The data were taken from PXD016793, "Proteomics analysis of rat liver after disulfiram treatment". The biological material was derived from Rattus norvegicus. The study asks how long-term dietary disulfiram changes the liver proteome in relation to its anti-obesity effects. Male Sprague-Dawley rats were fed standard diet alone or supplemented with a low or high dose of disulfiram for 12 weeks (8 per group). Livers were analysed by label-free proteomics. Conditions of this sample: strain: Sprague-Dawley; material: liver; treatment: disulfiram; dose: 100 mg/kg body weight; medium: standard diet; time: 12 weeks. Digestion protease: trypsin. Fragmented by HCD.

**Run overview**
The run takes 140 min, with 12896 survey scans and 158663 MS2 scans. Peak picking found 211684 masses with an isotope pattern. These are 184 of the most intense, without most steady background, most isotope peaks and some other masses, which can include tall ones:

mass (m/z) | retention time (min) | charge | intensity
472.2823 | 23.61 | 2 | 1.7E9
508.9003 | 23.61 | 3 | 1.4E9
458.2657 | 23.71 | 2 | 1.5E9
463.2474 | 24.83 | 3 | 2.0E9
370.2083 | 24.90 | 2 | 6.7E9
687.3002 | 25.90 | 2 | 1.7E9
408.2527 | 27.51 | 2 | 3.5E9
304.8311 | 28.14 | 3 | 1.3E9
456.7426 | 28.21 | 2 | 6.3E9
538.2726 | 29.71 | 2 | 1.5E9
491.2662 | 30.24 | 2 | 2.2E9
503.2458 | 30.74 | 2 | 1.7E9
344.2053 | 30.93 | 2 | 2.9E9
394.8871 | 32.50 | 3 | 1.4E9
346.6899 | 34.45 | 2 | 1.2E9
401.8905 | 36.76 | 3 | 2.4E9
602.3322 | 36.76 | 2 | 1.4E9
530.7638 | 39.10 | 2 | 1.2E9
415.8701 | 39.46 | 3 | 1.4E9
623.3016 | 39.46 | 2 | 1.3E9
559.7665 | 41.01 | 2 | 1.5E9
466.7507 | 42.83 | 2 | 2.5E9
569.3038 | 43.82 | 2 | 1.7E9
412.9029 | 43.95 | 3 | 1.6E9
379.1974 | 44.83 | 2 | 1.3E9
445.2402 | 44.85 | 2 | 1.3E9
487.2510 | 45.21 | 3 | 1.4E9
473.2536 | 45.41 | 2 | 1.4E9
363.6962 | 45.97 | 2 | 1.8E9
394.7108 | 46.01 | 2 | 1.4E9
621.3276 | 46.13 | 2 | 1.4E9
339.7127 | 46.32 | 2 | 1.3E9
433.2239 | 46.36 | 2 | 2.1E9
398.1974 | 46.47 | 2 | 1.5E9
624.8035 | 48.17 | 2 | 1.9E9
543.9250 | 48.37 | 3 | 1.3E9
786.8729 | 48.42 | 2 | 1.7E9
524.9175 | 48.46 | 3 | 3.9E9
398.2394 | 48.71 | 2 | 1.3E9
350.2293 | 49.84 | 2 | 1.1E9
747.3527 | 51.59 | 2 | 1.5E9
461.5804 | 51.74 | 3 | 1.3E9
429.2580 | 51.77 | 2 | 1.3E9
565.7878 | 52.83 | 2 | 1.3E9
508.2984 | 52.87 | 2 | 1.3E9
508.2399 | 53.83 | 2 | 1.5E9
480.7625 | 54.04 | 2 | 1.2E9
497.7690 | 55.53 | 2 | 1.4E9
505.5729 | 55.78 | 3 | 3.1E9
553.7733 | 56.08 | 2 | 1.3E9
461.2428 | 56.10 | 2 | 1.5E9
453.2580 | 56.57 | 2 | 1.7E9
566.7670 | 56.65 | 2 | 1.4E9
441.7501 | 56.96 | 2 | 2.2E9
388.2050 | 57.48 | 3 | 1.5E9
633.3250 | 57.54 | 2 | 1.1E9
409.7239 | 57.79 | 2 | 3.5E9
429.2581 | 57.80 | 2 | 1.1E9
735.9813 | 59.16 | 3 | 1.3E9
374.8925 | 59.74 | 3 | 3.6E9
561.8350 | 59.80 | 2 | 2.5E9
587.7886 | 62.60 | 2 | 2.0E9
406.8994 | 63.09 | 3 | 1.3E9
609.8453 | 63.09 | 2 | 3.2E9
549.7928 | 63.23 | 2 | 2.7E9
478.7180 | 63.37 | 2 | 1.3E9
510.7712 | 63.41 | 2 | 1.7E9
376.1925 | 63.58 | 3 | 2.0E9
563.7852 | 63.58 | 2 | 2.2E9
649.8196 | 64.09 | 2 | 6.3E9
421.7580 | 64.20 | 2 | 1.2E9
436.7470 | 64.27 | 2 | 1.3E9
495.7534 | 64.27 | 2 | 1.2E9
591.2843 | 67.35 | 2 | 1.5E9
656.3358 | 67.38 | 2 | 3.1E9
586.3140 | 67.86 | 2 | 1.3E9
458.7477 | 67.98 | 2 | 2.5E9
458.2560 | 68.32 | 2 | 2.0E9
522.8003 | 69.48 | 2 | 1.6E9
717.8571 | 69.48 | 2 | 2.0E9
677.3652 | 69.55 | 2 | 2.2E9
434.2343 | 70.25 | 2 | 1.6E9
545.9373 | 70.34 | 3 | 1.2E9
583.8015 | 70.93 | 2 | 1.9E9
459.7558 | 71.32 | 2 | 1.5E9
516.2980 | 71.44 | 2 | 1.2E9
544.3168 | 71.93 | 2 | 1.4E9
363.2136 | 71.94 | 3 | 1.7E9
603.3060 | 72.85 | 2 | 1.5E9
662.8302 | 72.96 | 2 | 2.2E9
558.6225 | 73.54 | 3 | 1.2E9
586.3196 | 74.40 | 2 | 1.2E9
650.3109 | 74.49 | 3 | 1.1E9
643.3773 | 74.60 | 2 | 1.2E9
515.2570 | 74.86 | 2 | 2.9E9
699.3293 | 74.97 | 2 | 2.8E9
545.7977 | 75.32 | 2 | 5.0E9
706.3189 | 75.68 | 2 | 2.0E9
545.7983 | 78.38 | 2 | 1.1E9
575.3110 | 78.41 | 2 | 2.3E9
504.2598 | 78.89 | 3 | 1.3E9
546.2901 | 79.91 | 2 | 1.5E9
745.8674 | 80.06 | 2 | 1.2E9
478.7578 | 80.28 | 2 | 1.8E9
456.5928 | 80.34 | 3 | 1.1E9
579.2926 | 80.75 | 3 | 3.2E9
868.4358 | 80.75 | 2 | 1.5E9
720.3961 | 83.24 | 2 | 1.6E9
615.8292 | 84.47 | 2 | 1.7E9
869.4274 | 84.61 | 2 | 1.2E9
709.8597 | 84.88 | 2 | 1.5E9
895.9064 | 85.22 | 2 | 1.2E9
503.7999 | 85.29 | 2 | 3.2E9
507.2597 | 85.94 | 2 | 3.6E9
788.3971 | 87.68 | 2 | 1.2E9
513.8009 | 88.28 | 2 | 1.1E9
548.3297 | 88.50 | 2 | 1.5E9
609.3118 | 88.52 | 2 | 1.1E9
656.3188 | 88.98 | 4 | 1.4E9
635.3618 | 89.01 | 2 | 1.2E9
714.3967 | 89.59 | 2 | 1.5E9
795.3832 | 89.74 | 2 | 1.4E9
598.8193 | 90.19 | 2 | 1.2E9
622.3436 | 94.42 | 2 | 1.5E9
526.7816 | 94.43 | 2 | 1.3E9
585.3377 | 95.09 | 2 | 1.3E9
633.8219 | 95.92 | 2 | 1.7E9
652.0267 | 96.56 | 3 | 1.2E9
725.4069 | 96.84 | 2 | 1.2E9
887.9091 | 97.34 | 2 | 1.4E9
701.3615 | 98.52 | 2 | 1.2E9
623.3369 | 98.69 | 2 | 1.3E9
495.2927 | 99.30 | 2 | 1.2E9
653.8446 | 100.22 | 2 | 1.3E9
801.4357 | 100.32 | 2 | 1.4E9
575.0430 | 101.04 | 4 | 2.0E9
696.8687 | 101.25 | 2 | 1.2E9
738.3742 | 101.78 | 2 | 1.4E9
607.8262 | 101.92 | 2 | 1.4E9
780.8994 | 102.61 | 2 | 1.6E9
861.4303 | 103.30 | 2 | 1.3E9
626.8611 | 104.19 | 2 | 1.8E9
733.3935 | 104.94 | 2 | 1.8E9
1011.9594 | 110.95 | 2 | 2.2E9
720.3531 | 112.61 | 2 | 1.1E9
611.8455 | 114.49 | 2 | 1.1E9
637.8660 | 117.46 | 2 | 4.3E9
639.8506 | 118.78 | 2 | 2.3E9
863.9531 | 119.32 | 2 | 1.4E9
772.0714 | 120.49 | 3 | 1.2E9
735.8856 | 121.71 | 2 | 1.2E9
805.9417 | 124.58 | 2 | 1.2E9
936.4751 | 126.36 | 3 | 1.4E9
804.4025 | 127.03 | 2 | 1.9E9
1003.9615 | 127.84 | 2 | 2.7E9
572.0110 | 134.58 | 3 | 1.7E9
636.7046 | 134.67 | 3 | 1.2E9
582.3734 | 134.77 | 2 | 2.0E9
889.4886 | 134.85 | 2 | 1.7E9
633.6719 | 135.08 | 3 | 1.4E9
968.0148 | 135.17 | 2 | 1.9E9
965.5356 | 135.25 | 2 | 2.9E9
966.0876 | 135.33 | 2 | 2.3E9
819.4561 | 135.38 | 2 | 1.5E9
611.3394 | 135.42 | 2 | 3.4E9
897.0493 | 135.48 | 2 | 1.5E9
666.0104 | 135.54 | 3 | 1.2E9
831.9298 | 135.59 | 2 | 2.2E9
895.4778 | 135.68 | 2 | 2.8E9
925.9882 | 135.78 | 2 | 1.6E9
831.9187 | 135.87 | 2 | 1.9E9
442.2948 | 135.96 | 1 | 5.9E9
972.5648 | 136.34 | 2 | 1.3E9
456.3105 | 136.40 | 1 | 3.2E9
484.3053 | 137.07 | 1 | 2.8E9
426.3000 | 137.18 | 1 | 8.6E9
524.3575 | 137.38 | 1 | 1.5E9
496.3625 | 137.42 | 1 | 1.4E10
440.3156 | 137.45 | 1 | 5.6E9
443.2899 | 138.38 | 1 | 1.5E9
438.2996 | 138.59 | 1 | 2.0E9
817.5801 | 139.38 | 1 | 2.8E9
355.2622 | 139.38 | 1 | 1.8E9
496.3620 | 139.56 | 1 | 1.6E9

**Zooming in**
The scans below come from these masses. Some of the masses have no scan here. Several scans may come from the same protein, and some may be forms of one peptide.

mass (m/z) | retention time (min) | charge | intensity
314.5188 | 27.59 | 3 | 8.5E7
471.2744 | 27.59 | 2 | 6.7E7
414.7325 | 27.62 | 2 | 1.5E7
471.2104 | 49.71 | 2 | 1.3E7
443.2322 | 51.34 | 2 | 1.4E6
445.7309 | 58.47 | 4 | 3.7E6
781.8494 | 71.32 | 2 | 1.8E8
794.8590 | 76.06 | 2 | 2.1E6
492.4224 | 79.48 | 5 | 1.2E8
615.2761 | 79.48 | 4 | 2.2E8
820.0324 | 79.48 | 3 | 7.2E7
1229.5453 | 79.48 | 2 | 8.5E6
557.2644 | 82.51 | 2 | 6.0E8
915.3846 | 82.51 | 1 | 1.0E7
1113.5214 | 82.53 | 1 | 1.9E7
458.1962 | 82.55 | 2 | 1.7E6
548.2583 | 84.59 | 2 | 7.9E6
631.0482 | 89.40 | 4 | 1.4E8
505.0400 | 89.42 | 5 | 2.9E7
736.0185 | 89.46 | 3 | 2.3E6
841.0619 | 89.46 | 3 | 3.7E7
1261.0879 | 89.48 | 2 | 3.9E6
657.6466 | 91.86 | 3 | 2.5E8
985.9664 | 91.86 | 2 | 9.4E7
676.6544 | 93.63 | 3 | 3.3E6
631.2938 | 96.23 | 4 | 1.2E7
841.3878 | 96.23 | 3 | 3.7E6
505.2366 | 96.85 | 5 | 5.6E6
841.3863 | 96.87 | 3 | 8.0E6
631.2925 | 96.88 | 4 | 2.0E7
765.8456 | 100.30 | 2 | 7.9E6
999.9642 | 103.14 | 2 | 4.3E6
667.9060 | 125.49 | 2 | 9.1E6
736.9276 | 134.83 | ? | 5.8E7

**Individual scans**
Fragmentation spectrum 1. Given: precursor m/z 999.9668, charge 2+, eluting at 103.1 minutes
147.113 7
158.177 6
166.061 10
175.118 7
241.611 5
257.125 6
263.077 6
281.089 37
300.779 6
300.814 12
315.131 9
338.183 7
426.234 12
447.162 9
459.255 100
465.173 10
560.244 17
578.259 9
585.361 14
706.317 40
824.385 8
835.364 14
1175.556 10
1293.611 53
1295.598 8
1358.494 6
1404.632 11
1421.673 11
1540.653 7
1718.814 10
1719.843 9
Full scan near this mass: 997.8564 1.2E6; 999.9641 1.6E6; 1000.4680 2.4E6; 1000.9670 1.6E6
ID: (fo)-HDPSLQPWSVSYDPGSAK
Probability correct: 40%
Next best: something unlisted, probability 60%
Protein: Carbonic anhydrase 3 (Ca3, P14141), if the peptide is right
Identified fragments: 147.113 (y1) | 166.061 (b1) | 263.077 (b2-H2O) | 281.089 (b2) | 426.234 (int(PSLQ)) | 447.162 (b4-H2O) | 459.255 (y5) | 465.173 (b4) | 560.244 (b5-H2O) | 578.259 (b5) | 706.317 (b6) | 824.385 (y8) | 1175.556 (b10) | 1293.611 (y12) | 1404.632 (y13-NH3) | 1421.673 (y13)

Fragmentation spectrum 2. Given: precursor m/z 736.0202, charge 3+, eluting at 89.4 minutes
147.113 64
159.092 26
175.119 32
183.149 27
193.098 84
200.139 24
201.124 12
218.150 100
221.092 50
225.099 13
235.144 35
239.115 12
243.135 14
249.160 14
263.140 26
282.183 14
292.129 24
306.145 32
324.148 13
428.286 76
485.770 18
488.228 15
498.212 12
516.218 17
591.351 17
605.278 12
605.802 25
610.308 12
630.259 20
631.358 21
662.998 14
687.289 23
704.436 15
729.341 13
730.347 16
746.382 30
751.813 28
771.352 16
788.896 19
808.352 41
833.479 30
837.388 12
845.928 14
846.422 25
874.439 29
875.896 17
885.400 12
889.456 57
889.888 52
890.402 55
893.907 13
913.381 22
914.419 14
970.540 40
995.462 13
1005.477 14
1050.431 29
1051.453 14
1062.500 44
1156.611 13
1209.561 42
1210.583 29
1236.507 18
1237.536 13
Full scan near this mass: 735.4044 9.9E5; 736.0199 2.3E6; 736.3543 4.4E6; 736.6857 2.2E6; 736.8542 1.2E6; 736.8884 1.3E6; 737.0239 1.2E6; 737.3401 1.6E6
ID: GYASHNGPEHWHELYPIAK
Probability correct: 99%
Protein: Carbonic anhydrase 3 (Ca3, P14141)
Identified fragments: 147.113 (y1) | 159.092 (immonium W) | 193.098 (a2) | 200.139 (y2-H2O) | 201.124 (y2-NH3) | 218.150 (y2) | 221.092 (b2) | 225.099 (int(SH)) | 243.135 (int(EL)) | 282.183 (int(PIA)) | 292.129 (b3) | 324.148 (int(HW)) | 428.286 (y4) | 485.770 (y8^2) | 488.228 (a5) | 498.212 (b5-H2O) | 516.218 (b5) | 591.351 (y5) | 630.259 (b6) | 687.289 (b7) | 704.436 (y6) | 730.347 (precursor-NH3^3) | 751.813 (b13^2) | 788.896 (y13^2) | 808.352 (b14^2) | 833.479 (y7) | 845.928 (y14^2) | 846.422 (y14^2+i) | 889.888 (b15^2) | 913.381 (b9) | 970.540 (y8) | 1050.431 (b10) | 1156.611 (y9) | 1236.507 (b11)

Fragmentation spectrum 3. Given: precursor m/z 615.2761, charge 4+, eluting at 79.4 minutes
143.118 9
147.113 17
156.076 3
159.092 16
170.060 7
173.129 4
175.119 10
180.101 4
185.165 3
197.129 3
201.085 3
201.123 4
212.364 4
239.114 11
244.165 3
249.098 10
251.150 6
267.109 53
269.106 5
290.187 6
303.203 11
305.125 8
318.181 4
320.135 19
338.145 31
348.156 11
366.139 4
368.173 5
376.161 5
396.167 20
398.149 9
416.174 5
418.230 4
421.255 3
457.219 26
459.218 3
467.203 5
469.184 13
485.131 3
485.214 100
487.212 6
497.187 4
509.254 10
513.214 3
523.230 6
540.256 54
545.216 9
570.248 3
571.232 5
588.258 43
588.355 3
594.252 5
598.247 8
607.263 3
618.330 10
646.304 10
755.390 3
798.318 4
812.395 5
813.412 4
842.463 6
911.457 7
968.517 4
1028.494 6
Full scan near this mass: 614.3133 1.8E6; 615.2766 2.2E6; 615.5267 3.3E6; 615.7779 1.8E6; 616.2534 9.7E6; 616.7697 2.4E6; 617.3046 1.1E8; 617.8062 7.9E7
ID: (pyro)-QFHLHWGSSDDHGSEHTVDGVK
Probability correct: 90%
Protein: Carbonic anhydrase 3 (Ca3, P14141)
Identified fragments: 147.113 (y1) | 159.092 (immonium W) | 303.203 (y3) | 368.173 (a3) | 396.167 (b3) | 418.230 (y4) | 509.254 (b4) | 523.230 (b9-H2O^2) | 646.304 (b5) | 755.390 (y7) | 1028.494 (y10)

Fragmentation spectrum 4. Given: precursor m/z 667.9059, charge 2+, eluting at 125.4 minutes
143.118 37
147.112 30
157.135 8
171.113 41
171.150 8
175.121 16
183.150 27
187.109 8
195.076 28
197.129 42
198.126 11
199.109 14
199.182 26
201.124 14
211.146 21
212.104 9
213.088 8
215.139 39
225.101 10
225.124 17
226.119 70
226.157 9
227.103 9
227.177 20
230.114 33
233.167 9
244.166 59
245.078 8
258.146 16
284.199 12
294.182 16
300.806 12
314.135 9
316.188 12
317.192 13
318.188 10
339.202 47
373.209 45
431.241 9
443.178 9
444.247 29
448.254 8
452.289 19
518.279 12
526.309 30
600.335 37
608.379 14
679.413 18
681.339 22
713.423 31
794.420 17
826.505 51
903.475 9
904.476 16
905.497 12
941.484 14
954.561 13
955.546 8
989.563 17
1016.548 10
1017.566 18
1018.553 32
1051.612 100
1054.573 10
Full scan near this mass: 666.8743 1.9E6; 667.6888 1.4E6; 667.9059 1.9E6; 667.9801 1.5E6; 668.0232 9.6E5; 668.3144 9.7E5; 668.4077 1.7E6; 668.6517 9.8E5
ID: GLIPQLIGVAPEK
Probability correct: 50%
Next best: GLLPQLLGVAPEK, probability 50%
Protein: Electrogenic aspartate/glutamate antiporter SLC25A13, mitochondrial (Slc25a13, F1LZW6) (or a close relative)
Identified fragments for the first candidate: 143.118 (a2) | 147.112 (y1) | 171.113 (b2) | 258.146 (y2-H2O) | 284.199 (b3) | 339.202 (int(IPQ)) | 373.209 (y3) | 444.247 (y4) | 452.289 (int(LIPQ)) | 526.309 (y10^2) | 600.335 (y6) | 608.379 (int(PQLIGV)) | 713.423 (y7) | 826.505 (y8) | 954.561 (y9) | 1051.612 (y10)
Likely also present: TQPTDEEM(ox)LFIYSHFK (3+, m/z 667.99): 230.114 (b2) | 294.182 (y2) | 431.241 (y3) | 681.339 (y5) | 794.420 (y6) | 941.484 (y7) | 1054.573 (y8)

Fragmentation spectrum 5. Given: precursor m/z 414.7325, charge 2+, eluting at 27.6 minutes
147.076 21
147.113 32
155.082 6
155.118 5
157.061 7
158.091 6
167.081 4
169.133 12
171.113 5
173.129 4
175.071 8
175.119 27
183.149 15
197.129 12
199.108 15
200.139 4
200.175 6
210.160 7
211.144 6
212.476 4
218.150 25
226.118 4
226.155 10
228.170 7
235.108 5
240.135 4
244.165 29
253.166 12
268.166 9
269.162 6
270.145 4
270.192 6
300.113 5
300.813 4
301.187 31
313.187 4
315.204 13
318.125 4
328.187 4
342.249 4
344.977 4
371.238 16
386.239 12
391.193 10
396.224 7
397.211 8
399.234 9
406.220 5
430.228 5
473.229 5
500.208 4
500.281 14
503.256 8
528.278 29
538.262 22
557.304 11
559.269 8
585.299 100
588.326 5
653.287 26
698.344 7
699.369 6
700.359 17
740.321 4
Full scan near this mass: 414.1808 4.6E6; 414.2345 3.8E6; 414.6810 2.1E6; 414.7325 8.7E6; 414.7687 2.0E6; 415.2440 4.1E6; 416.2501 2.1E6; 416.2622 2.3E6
ID: LREEGPK
Probability correct: 95%
Protein: Electrogenic aspartate/glutamate antiporter SLC25A13, mitochondrial (Slc25a13, F1LZW6)
Identified fragments: 147.113 (y1) | 226.155 (y2-H2O) | 244.165 (y2) | 253.166 (b2-NH3) | 270.192 (b2) | 301.187 (y3) | 371.238 (a3) | 399.234 (b3) | 406.220 (precursor-NH3^2) | 430.228 (y4) | 500.281 (a4) | 528.278 (b4) | 557.304 (a5) | 559.269 (y5) | 585.299 (b5) | 698.344 (y6-NH3)

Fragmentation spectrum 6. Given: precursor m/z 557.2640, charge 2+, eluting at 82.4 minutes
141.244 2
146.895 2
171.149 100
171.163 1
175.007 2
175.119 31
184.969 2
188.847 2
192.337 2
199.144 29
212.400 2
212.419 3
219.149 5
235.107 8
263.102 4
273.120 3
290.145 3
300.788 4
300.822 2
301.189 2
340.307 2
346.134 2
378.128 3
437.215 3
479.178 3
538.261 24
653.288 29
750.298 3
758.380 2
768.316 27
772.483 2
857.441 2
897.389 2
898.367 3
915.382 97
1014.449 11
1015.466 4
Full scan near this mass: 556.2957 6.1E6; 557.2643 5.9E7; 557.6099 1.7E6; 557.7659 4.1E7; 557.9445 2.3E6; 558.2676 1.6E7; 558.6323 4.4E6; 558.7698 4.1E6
ID: VVFDDTFDR
Probability correct: 99%
Protein: Carbonic anhydrase 3 (Ca3, P14141)
Identified fragments: 171.149 (a2) | 175.119 (y1) | 199.144 (b2) | 235.107 (int(FD-CO)) | 263.102 (int(FD)) | 273.120 (y2-NH3) | 290.145 (y2) | 378.128 (int(FDD)) | 437.215 (y3) | 479.178 (int(FDDT)) | 538.261 (y4) | 653.288 (y5) | 750.298 (y6-H2O) | 768.316 (y6) | 915.382 (y7) | 1014.449 (y8)

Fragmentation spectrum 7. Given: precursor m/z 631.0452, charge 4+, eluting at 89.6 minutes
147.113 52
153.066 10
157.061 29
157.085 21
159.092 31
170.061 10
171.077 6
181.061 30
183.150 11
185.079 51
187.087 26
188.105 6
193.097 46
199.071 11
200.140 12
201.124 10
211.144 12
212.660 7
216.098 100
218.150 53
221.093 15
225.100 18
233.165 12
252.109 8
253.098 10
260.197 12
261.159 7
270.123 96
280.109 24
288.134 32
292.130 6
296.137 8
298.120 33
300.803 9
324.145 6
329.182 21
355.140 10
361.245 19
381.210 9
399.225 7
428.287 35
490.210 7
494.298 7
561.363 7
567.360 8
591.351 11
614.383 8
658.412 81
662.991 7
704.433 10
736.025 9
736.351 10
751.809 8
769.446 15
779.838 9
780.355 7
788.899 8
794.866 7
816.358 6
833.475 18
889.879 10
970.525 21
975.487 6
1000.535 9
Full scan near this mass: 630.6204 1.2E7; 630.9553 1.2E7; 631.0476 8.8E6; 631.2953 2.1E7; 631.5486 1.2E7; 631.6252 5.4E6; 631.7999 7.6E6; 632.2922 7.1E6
Against scan 2, the neutral mass is about 315.11 Da heavier. Shared peaks include scan 2's y1, y2, y4, y5, y6, y7 and y13^2.
ID: EWGYASHNGPEHWHELYPIAK
Probability correct: 90%
Protein: Carbonic anhydrase 3 (Ca3, P14141)
Identified fragments: 147.113 (y1) | 159.092 (immonium W) | 200.140 (y2-H2O) | 201.124 (y2-NH3) | 218.150 (y2) | 288.134 (a2) | 292.130 (int(GYA)) | 296.137 (int(ASH)) | 298.120 (b2-H2O) | 355.140 (b3-H2O) | 428.287 (y4) | 591.351 (y5) | 704.433 (y6) | 736.025 (y19^3) | 788.899 (y13^2) | 833.475 (y7)

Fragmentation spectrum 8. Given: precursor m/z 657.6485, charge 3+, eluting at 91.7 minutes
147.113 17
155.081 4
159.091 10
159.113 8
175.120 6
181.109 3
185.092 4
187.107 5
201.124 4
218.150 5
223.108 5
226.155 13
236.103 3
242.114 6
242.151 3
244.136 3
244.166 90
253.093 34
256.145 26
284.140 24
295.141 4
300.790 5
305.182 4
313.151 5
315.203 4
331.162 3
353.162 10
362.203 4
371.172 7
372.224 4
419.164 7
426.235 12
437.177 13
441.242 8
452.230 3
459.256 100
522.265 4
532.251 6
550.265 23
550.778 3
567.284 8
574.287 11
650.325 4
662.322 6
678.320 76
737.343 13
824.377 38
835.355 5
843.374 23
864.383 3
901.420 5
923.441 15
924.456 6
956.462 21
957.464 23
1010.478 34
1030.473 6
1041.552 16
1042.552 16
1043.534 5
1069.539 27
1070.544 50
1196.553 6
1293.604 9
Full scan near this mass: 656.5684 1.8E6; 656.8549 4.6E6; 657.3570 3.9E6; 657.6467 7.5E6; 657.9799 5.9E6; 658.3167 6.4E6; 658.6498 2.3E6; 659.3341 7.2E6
ID: HDPSLQPWSVSYDPGSAK
Probability correct: 99%
Protein: Carbonic anhydrase 3 (Ca3, P14141)
Identified fragments: 147.113 (y1) | 155.081 (int(PG)) | 159.091 (immonium W) | 159.113 (int(SV-CO)) | 185.092 (int(PS)) | 187.107 (int(SV)) | 201.124 (y2-NH3) | 218.150 (y2) | 242.114 (int(PGS)) | 242.151 (int(LQ)) | 253.093 (b2) | 256.145 (int(PW-CO)) | 284.140 (int(PW)) | 305.182 (y3) | 313.151 (int(PGSA)) | 353.162 (int(PWS-H2O)) | 362.203 (y4) | 371.172 (int(PWS)) | 419.164 (b4-H2O) | 426.235 (int(PSLQ)) | 437.177 (b4) | 441.242 (y5-H2O) | 459.256 (y5) | 522.265 (a5) | 532.251 (b5-H2O) | 550.265 (b5) | 574.287 (y6) | 650.325 (a6) | 678.320 (b6) | 737.343 (y7) | 824.377 (y8) | 923.441 (y9) | 1010.478 (y10) | 1030.473 (b9-H2O) | 1196.553 (y11) | 1293.604 (y12)

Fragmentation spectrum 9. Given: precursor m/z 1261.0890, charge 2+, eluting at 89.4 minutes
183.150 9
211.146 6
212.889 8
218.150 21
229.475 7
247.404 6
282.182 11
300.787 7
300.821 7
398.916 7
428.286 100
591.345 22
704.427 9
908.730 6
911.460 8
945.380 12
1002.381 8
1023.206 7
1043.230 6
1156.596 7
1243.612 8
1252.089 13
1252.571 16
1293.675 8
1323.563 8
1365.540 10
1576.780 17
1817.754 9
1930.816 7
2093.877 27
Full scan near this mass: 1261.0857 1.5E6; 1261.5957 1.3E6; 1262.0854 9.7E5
The same neutral mass as scan 7, at another charge and at about the same time. Recurring here: scan 7's y2, y4, y5 and y6.
ID: EWGYASHNGPEHWHELYPIAK
Probability correct: 90%
Protein: Carbonic anhydrase 3 (Ca3, P14141)
Identified fragments: 218.150 (y2) | 282.182 (int(PIA)) | 428.286 (y4) | 591.345 (y5) | 704.427 (y6) | 945.380 (b8) | 1002.381 (b9) | 1156.596 (y9) | 1252.089 (precursor-H2O^2) | 1252.571 (precursor-NH3^2) | 1293.675 (y10) | 1365.540 (b12) | 1576.780 (y13) | 1817.754 (b15) | 1930.816 (b16) | 2093.877 (b17)

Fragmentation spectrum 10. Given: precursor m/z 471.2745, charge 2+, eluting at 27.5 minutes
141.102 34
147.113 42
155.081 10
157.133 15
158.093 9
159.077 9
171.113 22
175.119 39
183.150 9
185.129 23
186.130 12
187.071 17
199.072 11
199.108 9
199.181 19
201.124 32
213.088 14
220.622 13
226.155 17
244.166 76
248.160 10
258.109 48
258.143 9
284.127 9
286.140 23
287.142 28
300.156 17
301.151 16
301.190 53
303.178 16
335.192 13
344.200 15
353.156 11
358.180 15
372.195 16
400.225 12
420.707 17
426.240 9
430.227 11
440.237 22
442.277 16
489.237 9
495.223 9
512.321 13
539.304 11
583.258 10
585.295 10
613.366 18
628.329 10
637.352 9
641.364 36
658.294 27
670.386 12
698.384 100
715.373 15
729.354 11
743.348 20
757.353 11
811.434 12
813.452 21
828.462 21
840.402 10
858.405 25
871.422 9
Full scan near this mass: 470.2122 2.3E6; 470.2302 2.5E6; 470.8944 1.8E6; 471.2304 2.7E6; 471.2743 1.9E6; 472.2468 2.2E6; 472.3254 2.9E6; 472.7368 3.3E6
Against scan 5, this peptide measures about 113.08 Da heavier. The two peak together, so the shorter may have broken off the longer in the ion source. Shared peaks include scan 5's y1, y2, y3 and y4. Shifted by that mass: that scan's b3 to 512.321 (b4 here), b4 to 641.364 (b5 here), b5 to 698.384 (b6 here).
ID: ILREEGPK
Probability correct: 99%
Protein: Electrogenic aspartate/glutamate antiporter SLC25A13, mitochondrial (Slc25a13, F1LZW6)
Identified fragments: 147.113 (y1) | 199.181 (a2) | 226.155 (y2-H2O) | 244.166 (y2) | 301.190 (y3) | 430.227 (y4) | 512.321 (b4) | 613.366 (a5) | 641.364 (b5) | 670.386 (a6) | 698.384 (b6) | 715.373 (y6) | 811.434 (y7-NH3) | 828.462 (y7)
Likely also present: TRAEAEAAAVHGAR (3+, m/z 470.58): 175.119 (y1) | 303.178 (y3) | 440.237 (y4) | 539.304 (y5) | 729.354 (b7) | 871.422 (b9)

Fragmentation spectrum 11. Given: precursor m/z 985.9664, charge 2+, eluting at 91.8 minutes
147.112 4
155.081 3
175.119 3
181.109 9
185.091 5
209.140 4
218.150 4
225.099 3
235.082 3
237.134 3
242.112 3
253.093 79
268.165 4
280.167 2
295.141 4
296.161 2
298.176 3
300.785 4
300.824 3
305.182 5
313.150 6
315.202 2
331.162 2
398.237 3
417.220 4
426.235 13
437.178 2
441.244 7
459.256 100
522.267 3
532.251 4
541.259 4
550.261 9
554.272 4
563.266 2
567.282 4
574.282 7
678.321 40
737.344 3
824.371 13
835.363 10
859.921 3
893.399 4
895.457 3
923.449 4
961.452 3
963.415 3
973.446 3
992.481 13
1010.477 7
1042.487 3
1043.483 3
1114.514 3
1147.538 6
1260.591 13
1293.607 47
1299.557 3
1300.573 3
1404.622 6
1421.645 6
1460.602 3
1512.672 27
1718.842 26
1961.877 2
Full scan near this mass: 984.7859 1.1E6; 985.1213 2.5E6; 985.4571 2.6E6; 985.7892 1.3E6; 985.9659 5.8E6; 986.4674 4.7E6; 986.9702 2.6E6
Same neutral mass as scan 8, in a different charge state and at about the same time. Shared peaks include scan 8's y3, y5, y6, y7, y8, y9, y10 and y12.
ID: HDPSLQPWSVSYDPGSAK
Probability correct: 99%
Protein: Carbonic anhydrase 3 (Ca3, P14141)
Identified fragments: 147.112 (y1) | 155.081 (int(PG)) | 185.091 (int(PS)) | 218.150 (y2) | 225.099 (a2) | 235.082 (b2-H2O) | 242.112 (int(PGS)) | 253.093 (b2) | 280.167 (int(PSL-H2O)) | 298.176 (int(PSL)) | 305.182 (y3) | 313.150 (int(PGSA)) | 426.235 (int(PSLQ)) | 437.178 (b4) | 441.244 (y5-H2O) | 459.256 (y5) | 522.267 (a5) | 532.251 (b5-H2O) | 550.261 (b5) | 574.282 (y6) | 678.321 (b6) | 737.344 (y7) | 824.371 (y8) | 859.921 (y16^2) | 923.449 (y9) | 961.452 (b8) | 1010.477 (y10) | 1147.538 (b10) | 1293.607 (y12) | 1512.672 (b13) | 1718.842 (y16)

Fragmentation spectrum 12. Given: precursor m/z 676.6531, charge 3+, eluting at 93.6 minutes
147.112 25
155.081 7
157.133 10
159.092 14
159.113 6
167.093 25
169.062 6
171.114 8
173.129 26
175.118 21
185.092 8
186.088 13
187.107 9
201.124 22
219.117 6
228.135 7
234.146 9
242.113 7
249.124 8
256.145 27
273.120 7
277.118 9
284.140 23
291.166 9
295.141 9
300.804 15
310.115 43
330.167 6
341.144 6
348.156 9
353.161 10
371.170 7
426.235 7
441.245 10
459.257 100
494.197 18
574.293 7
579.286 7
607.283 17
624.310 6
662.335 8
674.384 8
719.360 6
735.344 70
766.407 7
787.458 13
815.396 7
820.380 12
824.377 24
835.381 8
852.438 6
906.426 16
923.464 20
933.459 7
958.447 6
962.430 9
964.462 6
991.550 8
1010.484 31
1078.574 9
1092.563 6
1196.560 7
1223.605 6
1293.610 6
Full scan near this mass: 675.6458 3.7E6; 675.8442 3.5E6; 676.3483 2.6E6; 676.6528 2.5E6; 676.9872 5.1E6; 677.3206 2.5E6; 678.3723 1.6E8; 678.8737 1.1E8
ID: (cam)-HDPSLQPWSVSYDPGSAK
Probability correct: 45%
Next best: H(cam)DPSLQPWSVSYDPGSAK, probability 30%; something unlisted, probability 25%
Protein: Carbonic anhydrase 3 (Ca3, P14141), if the peptide is right
Identified fragments for the first candidate: 147.112 (y1) | 155.081 (int(PG)) | 159.092 (immonium W) | 159.113 (int(SV-CO)) | 167.093 (a1) | 185.092 (int(PS)) | 187.107 (int(SV)) | 201.124 (y2-NH3) | 242.113 (int(PGS)) | 256.145 (int(PW-CO)) | 284.140 (int(PW)) | 295.141 (b5-H2O^2) | 310.115 (b2) | 353.161 (int(PWS-H2O)) | 371.170 (int(PWS)) | 426.235 (int(PSLQ)) | 441.245 (y5-H2O) | 459.257 (y5) | 494.197 (b4) | 579.286 (a5) | 607.283 (b5) | 735.344 (b6) | 824.377 (y8) | 906.426 (y9-NH3) | 1010.484 (y10) | 1196.560 (y11) | 1293.610 (y12)

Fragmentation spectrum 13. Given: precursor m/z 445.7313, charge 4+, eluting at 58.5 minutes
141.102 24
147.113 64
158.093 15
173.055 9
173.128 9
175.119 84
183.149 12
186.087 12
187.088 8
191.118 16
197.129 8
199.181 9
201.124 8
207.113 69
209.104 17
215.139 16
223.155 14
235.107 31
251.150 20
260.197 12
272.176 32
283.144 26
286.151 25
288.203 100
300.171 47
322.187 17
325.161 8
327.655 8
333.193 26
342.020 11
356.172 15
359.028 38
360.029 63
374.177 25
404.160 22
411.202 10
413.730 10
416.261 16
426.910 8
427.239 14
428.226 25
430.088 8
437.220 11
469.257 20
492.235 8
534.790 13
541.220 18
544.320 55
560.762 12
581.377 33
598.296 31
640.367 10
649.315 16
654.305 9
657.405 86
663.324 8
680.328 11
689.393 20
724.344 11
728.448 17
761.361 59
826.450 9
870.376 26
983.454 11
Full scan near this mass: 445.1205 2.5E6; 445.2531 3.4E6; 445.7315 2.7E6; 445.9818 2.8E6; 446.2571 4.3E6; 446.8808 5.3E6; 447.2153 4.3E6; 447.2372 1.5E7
ID: GDNQSPIELHTK(cam)DIR
Probability correct: 65%
Next best: something unlisted, probability 35%
Protein: Carbonic anhydrase 3 (Ca3, P14141), if the peptide is right
Identified fragments: 158.093 (y1-NH3) | 173.055 (b2) | 175.119 (y1) | 288.203 (y2) | 413.730 (y6^2) | 426.910 (y10^3) | 534.790 (y8^2) | 680.328 (b12-H2O^2) | 689.393 (y5) | 826.450 (y6)

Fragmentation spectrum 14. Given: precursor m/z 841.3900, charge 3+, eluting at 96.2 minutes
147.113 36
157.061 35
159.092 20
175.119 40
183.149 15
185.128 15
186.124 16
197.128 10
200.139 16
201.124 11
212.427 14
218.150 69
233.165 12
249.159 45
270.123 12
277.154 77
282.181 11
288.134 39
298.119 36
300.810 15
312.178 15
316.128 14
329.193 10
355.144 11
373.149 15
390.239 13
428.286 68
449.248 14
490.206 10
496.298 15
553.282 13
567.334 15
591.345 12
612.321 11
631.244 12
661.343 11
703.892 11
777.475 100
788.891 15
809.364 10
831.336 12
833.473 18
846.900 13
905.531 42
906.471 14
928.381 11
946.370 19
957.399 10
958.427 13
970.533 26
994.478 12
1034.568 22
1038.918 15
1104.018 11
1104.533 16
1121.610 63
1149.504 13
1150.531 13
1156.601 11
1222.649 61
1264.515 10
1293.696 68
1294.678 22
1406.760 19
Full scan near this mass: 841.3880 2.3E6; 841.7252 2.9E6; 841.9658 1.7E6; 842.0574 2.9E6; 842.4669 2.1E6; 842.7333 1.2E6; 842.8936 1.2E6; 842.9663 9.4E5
Against scan 9, this peptide measures about 0.98 Da heavier. Shared peaks include that scan's y2, y4, y5 and y9. Shifted by that mass: that scan's b8 to 946.370.
ID: EWGYASHN(deam)GPEHWHELYPIAK
Probability correct: 95%
Protein: Carbonic anhydrase 3 (Ca3, P14141)
Identified fragments: 147.113 (y1) | 159.092 (immonium W) | 200.139 (y2-H2O) | 201.124 (y2-NH3) | 218.150 (y2) | 282.181 (int(PIA)) | 288.134 (a2) | 298.119 (b2-H2O) | 316.128 (b2) | 355.144 (b3-H2O) | 373.149 (b3) | 428.286 (y4) | 591.345 (y5) | 788.891 (y13^2) | 831.336 (b7) | 833.473 (y7) | 946.370 (b8) | 957.399 (b16-H2O^2) | 970.533 (y8) | 1038.918 (b17-H2O^2) | 1104.018 (y19^2) | 1156.601 (y9)

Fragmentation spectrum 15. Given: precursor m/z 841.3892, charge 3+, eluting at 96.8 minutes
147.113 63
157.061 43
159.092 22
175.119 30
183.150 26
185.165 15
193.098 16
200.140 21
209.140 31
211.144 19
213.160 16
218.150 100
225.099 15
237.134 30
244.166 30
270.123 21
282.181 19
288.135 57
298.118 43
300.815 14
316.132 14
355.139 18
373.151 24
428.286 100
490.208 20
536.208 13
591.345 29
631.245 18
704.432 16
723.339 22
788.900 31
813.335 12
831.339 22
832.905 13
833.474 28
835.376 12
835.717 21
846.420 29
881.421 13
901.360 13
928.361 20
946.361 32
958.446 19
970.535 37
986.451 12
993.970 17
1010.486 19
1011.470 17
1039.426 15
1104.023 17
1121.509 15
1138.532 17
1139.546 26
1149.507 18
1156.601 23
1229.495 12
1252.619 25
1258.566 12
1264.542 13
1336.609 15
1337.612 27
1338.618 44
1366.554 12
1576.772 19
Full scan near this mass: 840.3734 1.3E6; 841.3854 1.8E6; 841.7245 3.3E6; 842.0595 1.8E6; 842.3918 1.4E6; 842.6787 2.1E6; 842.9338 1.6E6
Same precursor as scan 14. Shared peaks include scan 14's y2, y4, y5, y7, y8, y9, y13^2 and y19^2.
ID: EWGYASHN(deam)GPEHWHELYPIAK
Probability correct: 98%
Protein: Carbonic anhydrase 3 (Ca3, P14141)
Identified fragments: 147.113 (y1) | 159.092 (immonium W) | 183.150 (int(PI-CO)) | 200.140 (y2-H2O) | 211.144 (int(PI)) | 218.150 (y2) | 225.099 (int(SH)) | 282.181 (int(PIA)) | 288.135 (a2) | 298.118 (b2-H2O) | 316.132 (b2) | 355.139 (b3-H2O) | 373.151 (b3) | 428.286 (y4) | 536.208 (b4) | 591.345 (y5) | 704.432 (y6) | 788.900 (y13^2) | 813.335 (b7-H2O) | 831.339 (b7) | 833.474 (y7) | 835.376 (precursor-H2O^3) | 835.717 (precursor-NH3^3) | 846.420 (y14^2) | 901.360 (b15-NH3^2) | 928.361 (b8-H2O) | 946.361 (b8) | 958.446 (y16^2) | 970.535 (y8) | 993.970 (y17^2) | 1039.426 (b17-NH3^2) | 1104.023 (y19^2) | 1156.601 (y9) | 1229.495 (b11) | 1366.554 (b12) | 1576.772 (y13)

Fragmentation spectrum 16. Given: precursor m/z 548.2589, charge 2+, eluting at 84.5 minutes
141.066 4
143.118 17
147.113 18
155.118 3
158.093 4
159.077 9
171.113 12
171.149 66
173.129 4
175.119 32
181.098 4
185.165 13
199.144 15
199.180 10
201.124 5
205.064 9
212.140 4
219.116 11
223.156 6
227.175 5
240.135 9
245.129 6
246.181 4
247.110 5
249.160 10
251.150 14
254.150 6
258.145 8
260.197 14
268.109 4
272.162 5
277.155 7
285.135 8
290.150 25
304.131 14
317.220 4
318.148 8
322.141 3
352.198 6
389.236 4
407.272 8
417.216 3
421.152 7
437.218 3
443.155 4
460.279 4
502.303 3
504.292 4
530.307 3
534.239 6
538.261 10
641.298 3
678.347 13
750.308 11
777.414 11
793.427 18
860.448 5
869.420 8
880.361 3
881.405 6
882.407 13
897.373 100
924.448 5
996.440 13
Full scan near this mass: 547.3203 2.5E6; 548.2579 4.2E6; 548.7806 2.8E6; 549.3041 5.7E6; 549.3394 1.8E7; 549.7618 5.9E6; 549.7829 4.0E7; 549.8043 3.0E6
ID: VVFDD(-h2o)TFDR
Probability correct: 45%
Next best: VVFD(-h2o)DTFDR, probability 40%
Protein: Carbonic anhydrase 3 (Ca3, P14141)
Identified fragments for the first candidate: 158.093 (y1-NH3) | 171.149 (a2) | 175.119 (y1) | 199.144 (b2) | 290.150 (y2) | 318.148 (y5^2) | 437.218 (y3) | 538.261 (y4) | 641.298 (b6-H2O) | 750.308 (y6) | 880.361 (y7-NH3) | 897.373 (y7) | 996.440 (y8)

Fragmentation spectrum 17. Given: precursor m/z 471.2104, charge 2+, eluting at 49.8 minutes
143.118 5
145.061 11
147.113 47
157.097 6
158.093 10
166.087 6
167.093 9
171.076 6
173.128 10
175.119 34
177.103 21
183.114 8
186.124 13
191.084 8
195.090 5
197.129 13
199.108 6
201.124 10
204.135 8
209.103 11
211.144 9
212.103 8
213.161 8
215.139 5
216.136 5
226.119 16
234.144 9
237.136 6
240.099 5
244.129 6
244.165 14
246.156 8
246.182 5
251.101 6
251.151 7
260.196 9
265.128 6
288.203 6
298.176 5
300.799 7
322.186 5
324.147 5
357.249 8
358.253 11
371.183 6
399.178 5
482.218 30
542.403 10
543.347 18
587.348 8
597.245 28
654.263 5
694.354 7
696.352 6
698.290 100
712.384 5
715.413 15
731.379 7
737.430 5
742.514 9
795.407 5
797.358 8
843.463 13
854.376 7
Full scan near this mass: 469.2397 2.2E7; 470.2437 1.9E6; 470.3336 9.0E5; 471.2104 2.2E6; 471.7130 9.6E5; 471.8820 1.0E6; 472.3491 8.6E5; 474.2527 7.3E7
ID: SGVTDC(cam)FR
Probability correct: 99%
Protein: Electrogenic aspartate/glutamate antiporter SLC25A13, mitochondrial (Slc25a13, F1LZW6)
Identified fragments: 145.061 (b2) | 158.093 (y1-NH3) | 175.119 (y1) | 216.136 (a3) | 226.119 (b3-H2O) | 244.129 (b3) | 322.186 (y2) | 399.178 (y6^2) | 482.218 (y3) | 597.245 (y4) | 698.290 (y5) | 797.358 (y6) | 854.376 (y7)

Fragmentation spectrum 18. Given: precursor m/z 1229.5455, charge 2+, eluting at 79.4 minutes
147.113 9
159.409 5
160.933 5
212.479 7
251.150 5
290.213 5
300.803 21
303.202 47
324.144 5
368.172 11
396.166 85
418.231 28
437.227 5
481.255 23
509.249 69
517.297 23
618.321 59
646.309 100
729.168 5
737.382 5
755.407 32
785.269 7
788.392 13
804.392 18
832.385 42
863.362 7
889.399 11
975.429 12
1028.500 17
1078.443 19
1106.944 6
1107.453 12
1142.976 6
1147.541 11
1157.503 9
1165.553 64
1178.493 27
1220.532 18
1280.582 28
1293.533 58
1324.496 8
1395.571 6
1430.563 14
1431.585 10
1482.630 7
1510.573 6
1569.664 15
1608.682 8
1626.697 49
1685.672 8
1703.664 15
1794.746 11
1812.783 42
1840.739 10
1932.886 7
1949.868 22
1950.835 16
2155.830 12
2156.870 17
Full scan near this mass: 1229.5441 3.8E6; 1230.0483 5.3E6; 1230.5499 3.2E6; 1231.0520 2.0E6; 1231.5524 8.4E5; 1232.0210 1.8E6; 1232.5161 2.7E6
The same neutral mass as scan 3, in a different charge state and at about the same time. The peaks in common include scan 3's b3, b4, b5, y1, y3, y4, y7 and y10.
ID: (pyro)-QFHLHWGSSDDHGSEHTVDGVK
Probability correct: 99%
Protein: Carbonic anhydrase 3 (Ca3, P14141)
Identified fragments: 147.113 (y1) | 251.150 (int(HL)) | 303.202 (y3) | 324.144 (int(HW)) | 368.172 (a3) | 396.166 (b3) | 418.231 (y4) | 437.227 (int(LHW)) | 481.255 (a4) | 509.249 (b4) | 517.297 (y5) | 646.309 (b5) | 737.382 (y7-H2O) | 755.407 (y7) | 804.392 (a6) | 832.385 (b6) | 889.399 (b7) | 975.429 (y18^2) | 1028.500 (y10) | 1078.443 (b19^2) | 1106.944 (b20^2) | 1107.453 (b20^2+i) | 1147.541 (y11-H2O) | 1165.553 (y11) | 1178.493 (b10) | 1220.532 (precursor-H2O^2) | 1280.582 (y12) | 1293.533 (b11) | 1430.563 (b12) | 1482.630 (y14) | 1569.664 (y15) | 1608.682 (y16-H2O) | 1626.697 (y16) | 1685.672 (b15-H2O) | 1703.664 (b15) | 1794.746 (y17-H2O) | 1812.783 (y17) | 1840.739 (b16) | 1949.868 (y18)

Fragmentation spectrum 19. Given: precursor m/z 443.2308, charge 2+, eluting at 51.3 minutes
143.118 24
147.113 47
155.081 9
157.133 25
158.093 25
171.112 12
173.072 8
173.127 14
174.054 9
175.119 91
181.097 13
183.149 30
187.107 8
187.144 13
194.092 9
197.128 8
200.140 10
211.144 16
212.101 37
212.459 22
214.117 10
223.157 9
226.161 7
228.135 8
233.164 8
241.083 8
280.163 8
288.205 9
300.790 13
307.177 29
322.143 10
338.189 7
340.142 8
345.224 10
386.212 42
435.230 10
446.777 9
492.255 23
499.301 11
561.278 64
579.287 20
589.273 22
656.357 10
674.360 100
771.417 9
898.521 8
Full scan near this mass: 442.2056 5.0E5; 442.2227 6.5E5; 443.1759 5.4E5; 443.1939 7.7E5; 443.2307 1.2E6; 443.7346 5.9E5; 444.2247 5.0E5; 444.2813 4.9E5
ID: GGPLS(-h2o)GPYR
Probability correct: 90%
Protein: Carbonic anhydrase 3 (Ca3, P14141)
Identified fragments: 155.081 (int(GP)) | 158.093 (y1-NH3) | 175.119 (y1) | 183.149 (int(PL-CO)) | 194.092 (b3-H2O) | 211.144 (int(PL)) | 212.101 (b3) | 280.163 (int(PLS(-h2o))) | 307.177 (b4-H2O) | 338.189 (y2) | 386.212 (y7^2) | 435.230 (y3) | 492.255 (y4) | 561.278 (y5) | 656.357 (y6-H2O) | 674.360 (y6) | 771.417 (y7)

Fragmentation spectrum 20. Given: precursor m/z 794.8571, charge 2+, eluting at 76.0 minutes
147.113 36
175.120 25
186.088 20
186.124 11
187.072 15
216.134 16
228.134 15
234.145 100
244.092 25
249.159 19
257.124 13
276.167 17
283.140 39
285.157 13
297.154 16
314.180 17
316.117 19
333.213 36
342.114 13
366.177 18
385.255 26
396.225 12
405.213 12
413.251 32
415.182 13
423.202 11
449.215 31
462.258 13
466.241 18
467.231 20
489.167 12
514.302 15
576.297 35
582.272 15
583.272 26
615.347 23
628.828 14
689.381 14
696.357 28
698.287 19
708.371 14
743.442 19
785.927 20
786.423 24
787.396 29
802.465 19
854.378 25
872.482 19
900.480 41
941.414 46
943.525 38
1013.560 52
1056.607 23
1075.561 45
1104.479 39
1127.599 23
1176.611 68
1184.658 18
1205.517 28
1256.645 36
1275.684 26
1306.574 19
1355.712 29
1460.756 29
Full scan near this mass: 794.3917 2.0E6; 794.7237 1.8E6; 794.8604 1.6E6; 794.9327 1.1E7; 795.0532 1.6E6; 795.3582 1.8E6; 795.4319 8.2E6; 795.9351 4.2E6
Compared with scan 17, the neutral mass is about 647.29 Da heavier. The peaks in common include that scan's y1, y5 and y7.
ID: (+26)-AGQTTYSGVTDC(cam)FR
Probability correct: 75%
Next best: something unlisted, probability 25%
Protein: Electrogenic aspartate/glutamate antiporter SLC25A13, mitochondrial (Slc25a13, F1LZW6), if the peptide is right
Identified fragments: 175.120 (y1) | 283.140 (b3) | 366.177 (b4-H2O) | 467.231 (b5-H2O) | 698.287 (y5) | 854.378 (y7) | 941.414 (y8) | 1104.479 (y9) | 1205.517 (y10) | 1306.574 (y11)

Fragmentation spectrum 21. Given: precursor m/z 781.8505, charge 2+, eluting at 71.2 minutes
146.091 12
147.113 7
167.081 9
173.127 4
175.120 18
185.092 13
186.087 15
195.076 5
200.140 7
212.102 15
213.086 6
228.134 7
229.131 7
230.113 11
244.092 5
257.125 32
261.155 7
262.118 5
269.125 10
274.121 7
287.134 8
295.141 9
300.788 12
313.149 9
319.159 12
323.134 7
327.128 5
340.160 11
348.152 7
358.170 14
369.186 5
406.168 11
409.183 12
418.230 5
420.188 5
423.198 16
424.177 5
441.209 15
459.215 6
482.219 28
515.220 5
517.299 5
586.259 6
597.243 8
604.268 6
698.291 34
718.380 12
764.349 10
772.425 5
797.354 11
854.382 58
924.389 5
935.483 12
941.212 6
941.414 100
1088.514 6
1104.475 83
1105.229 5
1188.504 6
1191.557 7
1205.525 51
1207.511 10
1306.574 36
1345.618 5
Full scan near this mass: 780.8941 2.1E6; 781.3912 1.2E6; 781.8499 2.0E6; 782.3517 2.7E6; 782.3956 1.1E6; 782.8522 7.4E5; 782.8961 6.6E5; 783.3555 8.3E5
Compared with scan 17, this peptide measures about 621.28 Da heavier. Shared peaks include scan 17's y1, y3, y4, y5, y6 and y7.
ID: AGQTTYSGVTDC(cam)FR
Probability correct: 99%
Protein: Electrogenic aspartate/glutamate antiporter SLC25A13, mitochondrial (Slc25a13, F1LZW6)
Identified fragments: 175.120 (y1) | 186.087 (int(GQ)) | 212.102 (int(QT-H2O)) | 229.131 (a3) | 230.113 (int(QT)) | 257.125 (b3) | 269.125 (int(GQT-H2O)) | 287.134 (int(GQT)) | 340.160 (b4-H2O) | 358.170 (b4) | 441.209 (b5-H2O) | 459.215 (b5) | 482.219 (y3) | 597.243 (y4) | 604.268 (b6-H2O) | 698.291 (y5) | 797.354 (y6) | 854.382 (y7) | 924.389 (y8-NH3) | 941.414 (y8) | 1104.475 (y9) | 1188.504 (y10-NH3) | 1205.525 (y10) | 1306.574 (y11)

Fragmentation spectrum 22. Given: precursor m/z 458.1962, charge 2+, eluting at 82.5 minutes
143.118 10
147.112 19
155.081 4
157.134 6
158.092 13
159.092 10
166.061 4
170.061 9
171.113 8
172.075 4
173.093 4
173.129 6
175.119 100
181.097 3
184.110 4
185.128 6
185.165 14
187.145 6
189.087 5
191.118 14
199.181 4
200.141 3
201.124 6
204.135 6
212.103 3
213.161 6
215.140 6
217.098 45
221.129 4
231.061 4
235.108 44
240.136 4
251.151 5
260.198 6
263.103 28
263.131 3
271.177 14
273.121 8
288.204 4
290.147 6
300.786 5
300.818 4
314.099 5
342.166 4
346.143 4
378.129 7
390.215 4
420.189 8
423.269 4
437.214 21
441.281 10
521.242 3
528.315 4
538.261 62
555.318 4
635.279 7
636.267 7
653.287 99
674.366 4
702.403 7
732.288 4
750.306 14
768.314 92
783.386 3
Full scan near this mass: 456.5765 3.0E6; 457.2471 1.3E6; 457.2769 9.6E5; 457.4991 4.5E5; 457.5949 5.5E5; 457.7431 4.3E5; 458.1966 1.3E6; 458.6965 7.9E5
Compared with scan 6, the neutral mass is about 198.14 Da lighter. The two peak together, so the shorter may have broken off the longer in the ion source. The peaks in common include that scan's y1, y2, y3, y4, y5 and y6.
ID: FDDTFDR
Probability correct: 99%
Protein: Carbonic anhydrase 3 (Ca3, P14141)
Identified fragments: 158.092 (y1-NH3) | 175.119 (y1) | 231.061 (int(DD)) | 235.108 (a2) | 263.103 (b2) | 273.121 (y2-NH3) | 290.147 (y2) | 378.129 (b3) | 420.189 (y3-NH3) | 437.214 (y3) | 538.261 (y4) | 635.279 (y5-H2O) | 636.267 (y5-NH3) | 653.287 (y5) | 750.306 (y6-H2O) | 768.314 (y6)

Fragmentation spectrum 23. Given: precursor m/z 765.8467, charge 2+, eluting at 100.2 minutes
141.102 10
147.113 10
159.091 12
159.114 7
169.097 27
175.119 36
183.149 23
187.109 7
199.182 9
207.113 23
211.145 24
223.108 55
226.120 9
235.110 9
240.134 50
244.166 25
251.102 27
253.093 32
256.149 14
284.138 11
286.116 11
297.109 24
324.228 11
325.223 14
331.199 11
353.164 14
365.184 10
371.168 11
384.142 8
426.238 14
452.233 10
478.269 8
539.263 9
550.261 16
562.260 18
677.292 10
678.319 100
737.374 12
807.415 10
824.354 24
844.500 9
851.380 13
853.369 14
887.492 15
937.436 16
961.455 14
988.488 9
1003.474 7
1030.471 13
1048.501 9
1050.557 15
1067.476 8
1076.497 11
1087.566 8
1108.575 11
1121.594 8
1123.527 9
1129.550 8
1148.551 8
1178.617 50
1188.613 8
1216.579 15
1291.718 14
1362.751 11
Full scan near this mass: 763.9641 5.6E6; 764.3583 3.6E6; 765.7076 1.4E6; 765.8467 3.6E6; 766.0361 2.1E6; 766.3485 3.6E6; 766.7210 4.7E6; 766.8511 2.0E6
Compared with scan 11, the neutral mass is about 440.24 Da lighter. The peaks in common include that scan's b2, b5, b6 and b8. Shifted by that mass: scan 11's y7 to 297.109 (y2 here), y8 to 384.142 (y3 here), y12 to 853.369 (y7 here).
ID: HDPSLQPWSVSYD
Probability correct: 99%
Protein: Carbonic anhydrase 3 (Ca3, P14141)
Identified fragments: 159.091 (immonium W) | 253.093 (b2) | 297.109 (y2) | 384.142 (y3) | 426.238 (int(PSLQ)) | 550.261 (b5) | 678.319 (b6) | 853.369 (y7) | 961.455 (b8) | 1030.471 (b9-H2O) | 1048.501 (b9) | 1076.497 (y9-H2O) | 1129.550 (b10-H2O) | 1216.579 (b11-H2O)

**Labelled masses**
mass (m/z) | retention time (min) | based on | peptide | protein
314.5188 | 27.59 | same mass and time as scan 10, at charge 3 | ILREEGPK | Slc25a13
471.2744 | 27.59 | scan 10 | ILREEGPK | Slc25a13
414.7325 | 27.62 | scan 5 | LREEGPK | Slc25a13
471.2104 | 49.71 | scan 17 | SGVTDC(cam)FR | Slc25a13
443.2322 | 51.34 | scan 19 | GGPLS(-h2o)GPYR | Ca3
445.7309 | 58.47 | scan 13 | GDNQSPIELHTK(cam)DIR (uncertain) | Ca3, if the peptide is right
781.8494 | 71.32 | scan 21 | AGQTTYSGVTDC(cam)FR | Slc25a13
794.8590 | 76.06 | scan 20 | (+26)-AGQTTYSGVTDC(cam)FR (uncertain) | Slc25a13, if the peptide is right
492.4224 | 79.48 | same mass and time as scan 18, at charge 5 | (pyro)-QFHLHWGSSDDHGSEHTVDGVK | Ca3
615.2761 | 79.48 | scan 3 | (pyro)-QFHLHWGSSDDHGSEHTVDGVK | Ca3
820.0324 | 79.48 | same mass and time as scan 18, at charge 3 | (pyro)-QFHLHWGSSDDHGSEHTVDGVK | Ca3
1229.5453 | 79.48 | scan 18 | (pyro)-QFHLHWGSSDDHGSEHTVDGVK | Ca3
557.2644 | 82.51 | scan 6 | VVFDDTFDR | Ca3
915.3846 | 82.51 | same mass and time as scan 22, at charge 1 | FDDTFDR | Ca3
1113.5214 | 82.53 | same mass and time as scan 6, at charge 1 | VVFDDTFDR | Ca3
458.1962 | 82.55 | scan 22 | FDDTFDR | Ca3
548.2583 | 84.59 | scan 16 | VVFDD(-h2o)TFDR (site uncertain) | Ca3
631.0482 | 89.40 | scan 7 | EWGYASHNGPEHWHELYPIAK | Ca3
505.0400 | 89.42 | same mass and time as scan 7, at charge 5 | EWGYASHNGPEHWHELYPIAK | Ca3
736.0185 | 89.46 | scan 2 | GYASHNGPEHWHELYPIAK | Ca3
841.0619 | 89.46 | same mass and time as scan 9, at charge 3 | EWGYASHNGPEHWHELYPIAK | Ca3
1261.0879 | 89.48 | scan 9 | EWGYASHNGPEHWHELYPIAK | Ca3
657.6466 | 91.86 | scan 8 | HDPSLQPWSVSYDPGSAK | Ca3
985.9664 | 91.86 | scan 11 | HDPSLQPWSVSYDPGSAK | Ca3
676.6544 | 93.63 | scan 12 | (cam)-HDPSLQPWSVSYDPGSAK (only a guess) | Ca3, if the peptide is right
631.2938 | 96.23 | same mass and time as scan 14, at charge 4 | EWGYASHN(deam)GPEHWHELYPIAK | Ca3
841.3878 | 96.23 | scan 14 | EWGYASHN(deam)GPEHWHELYPIAK | Ca3
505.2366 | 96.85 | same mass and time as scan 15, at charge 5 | EWGYASHN(deam)GPEHWHELYPIAK | Ca3
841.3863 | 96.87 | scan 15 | EWGYASHN(deam)GPEHWHELYPIAK | Ca3
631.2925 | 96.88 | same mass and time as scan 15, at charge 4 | EWGYASHN(deam)GPEHWHELYPIAK | Ca3
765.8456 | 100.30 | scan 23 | HDPSLQPWSVSYD | Ca3
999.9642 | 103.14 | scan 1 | (fo)-HDPSLQPWSVSYDPGSAK (only a guess) | Ca3, if the peptide is right
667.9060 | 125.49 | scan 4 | GLIPQLIGVAPEK (I or L uncertain) | Slc25a13 (or a close relative)
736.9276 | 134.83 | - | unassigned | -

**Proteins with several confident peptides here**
- Scans 2, 3, 6, 7, 8, 9, 11, 14, 15, 16, 18, 19, 22 and 23: 8 peptides of Carbonic anhydrase 3 (Ca3, P14141). These scans cover residues 4-24, 40-57, 68-76, 81-89 and 92-113 of its 260 residues. Scans 1, 12 and 13 may belong here too.
- Scans 4, 5, 10, 17 and 21: 5 peptides of Electrogenic aspartate/glutamate antiporter SLC25A13, mitochondrial (Slc25a13, F1LZW6). These scans cover residues 394-406, 555-568 and 570-577 of its 676 residues. 1 of the peptides could also come from a close relative. Scan 20 may belong here too.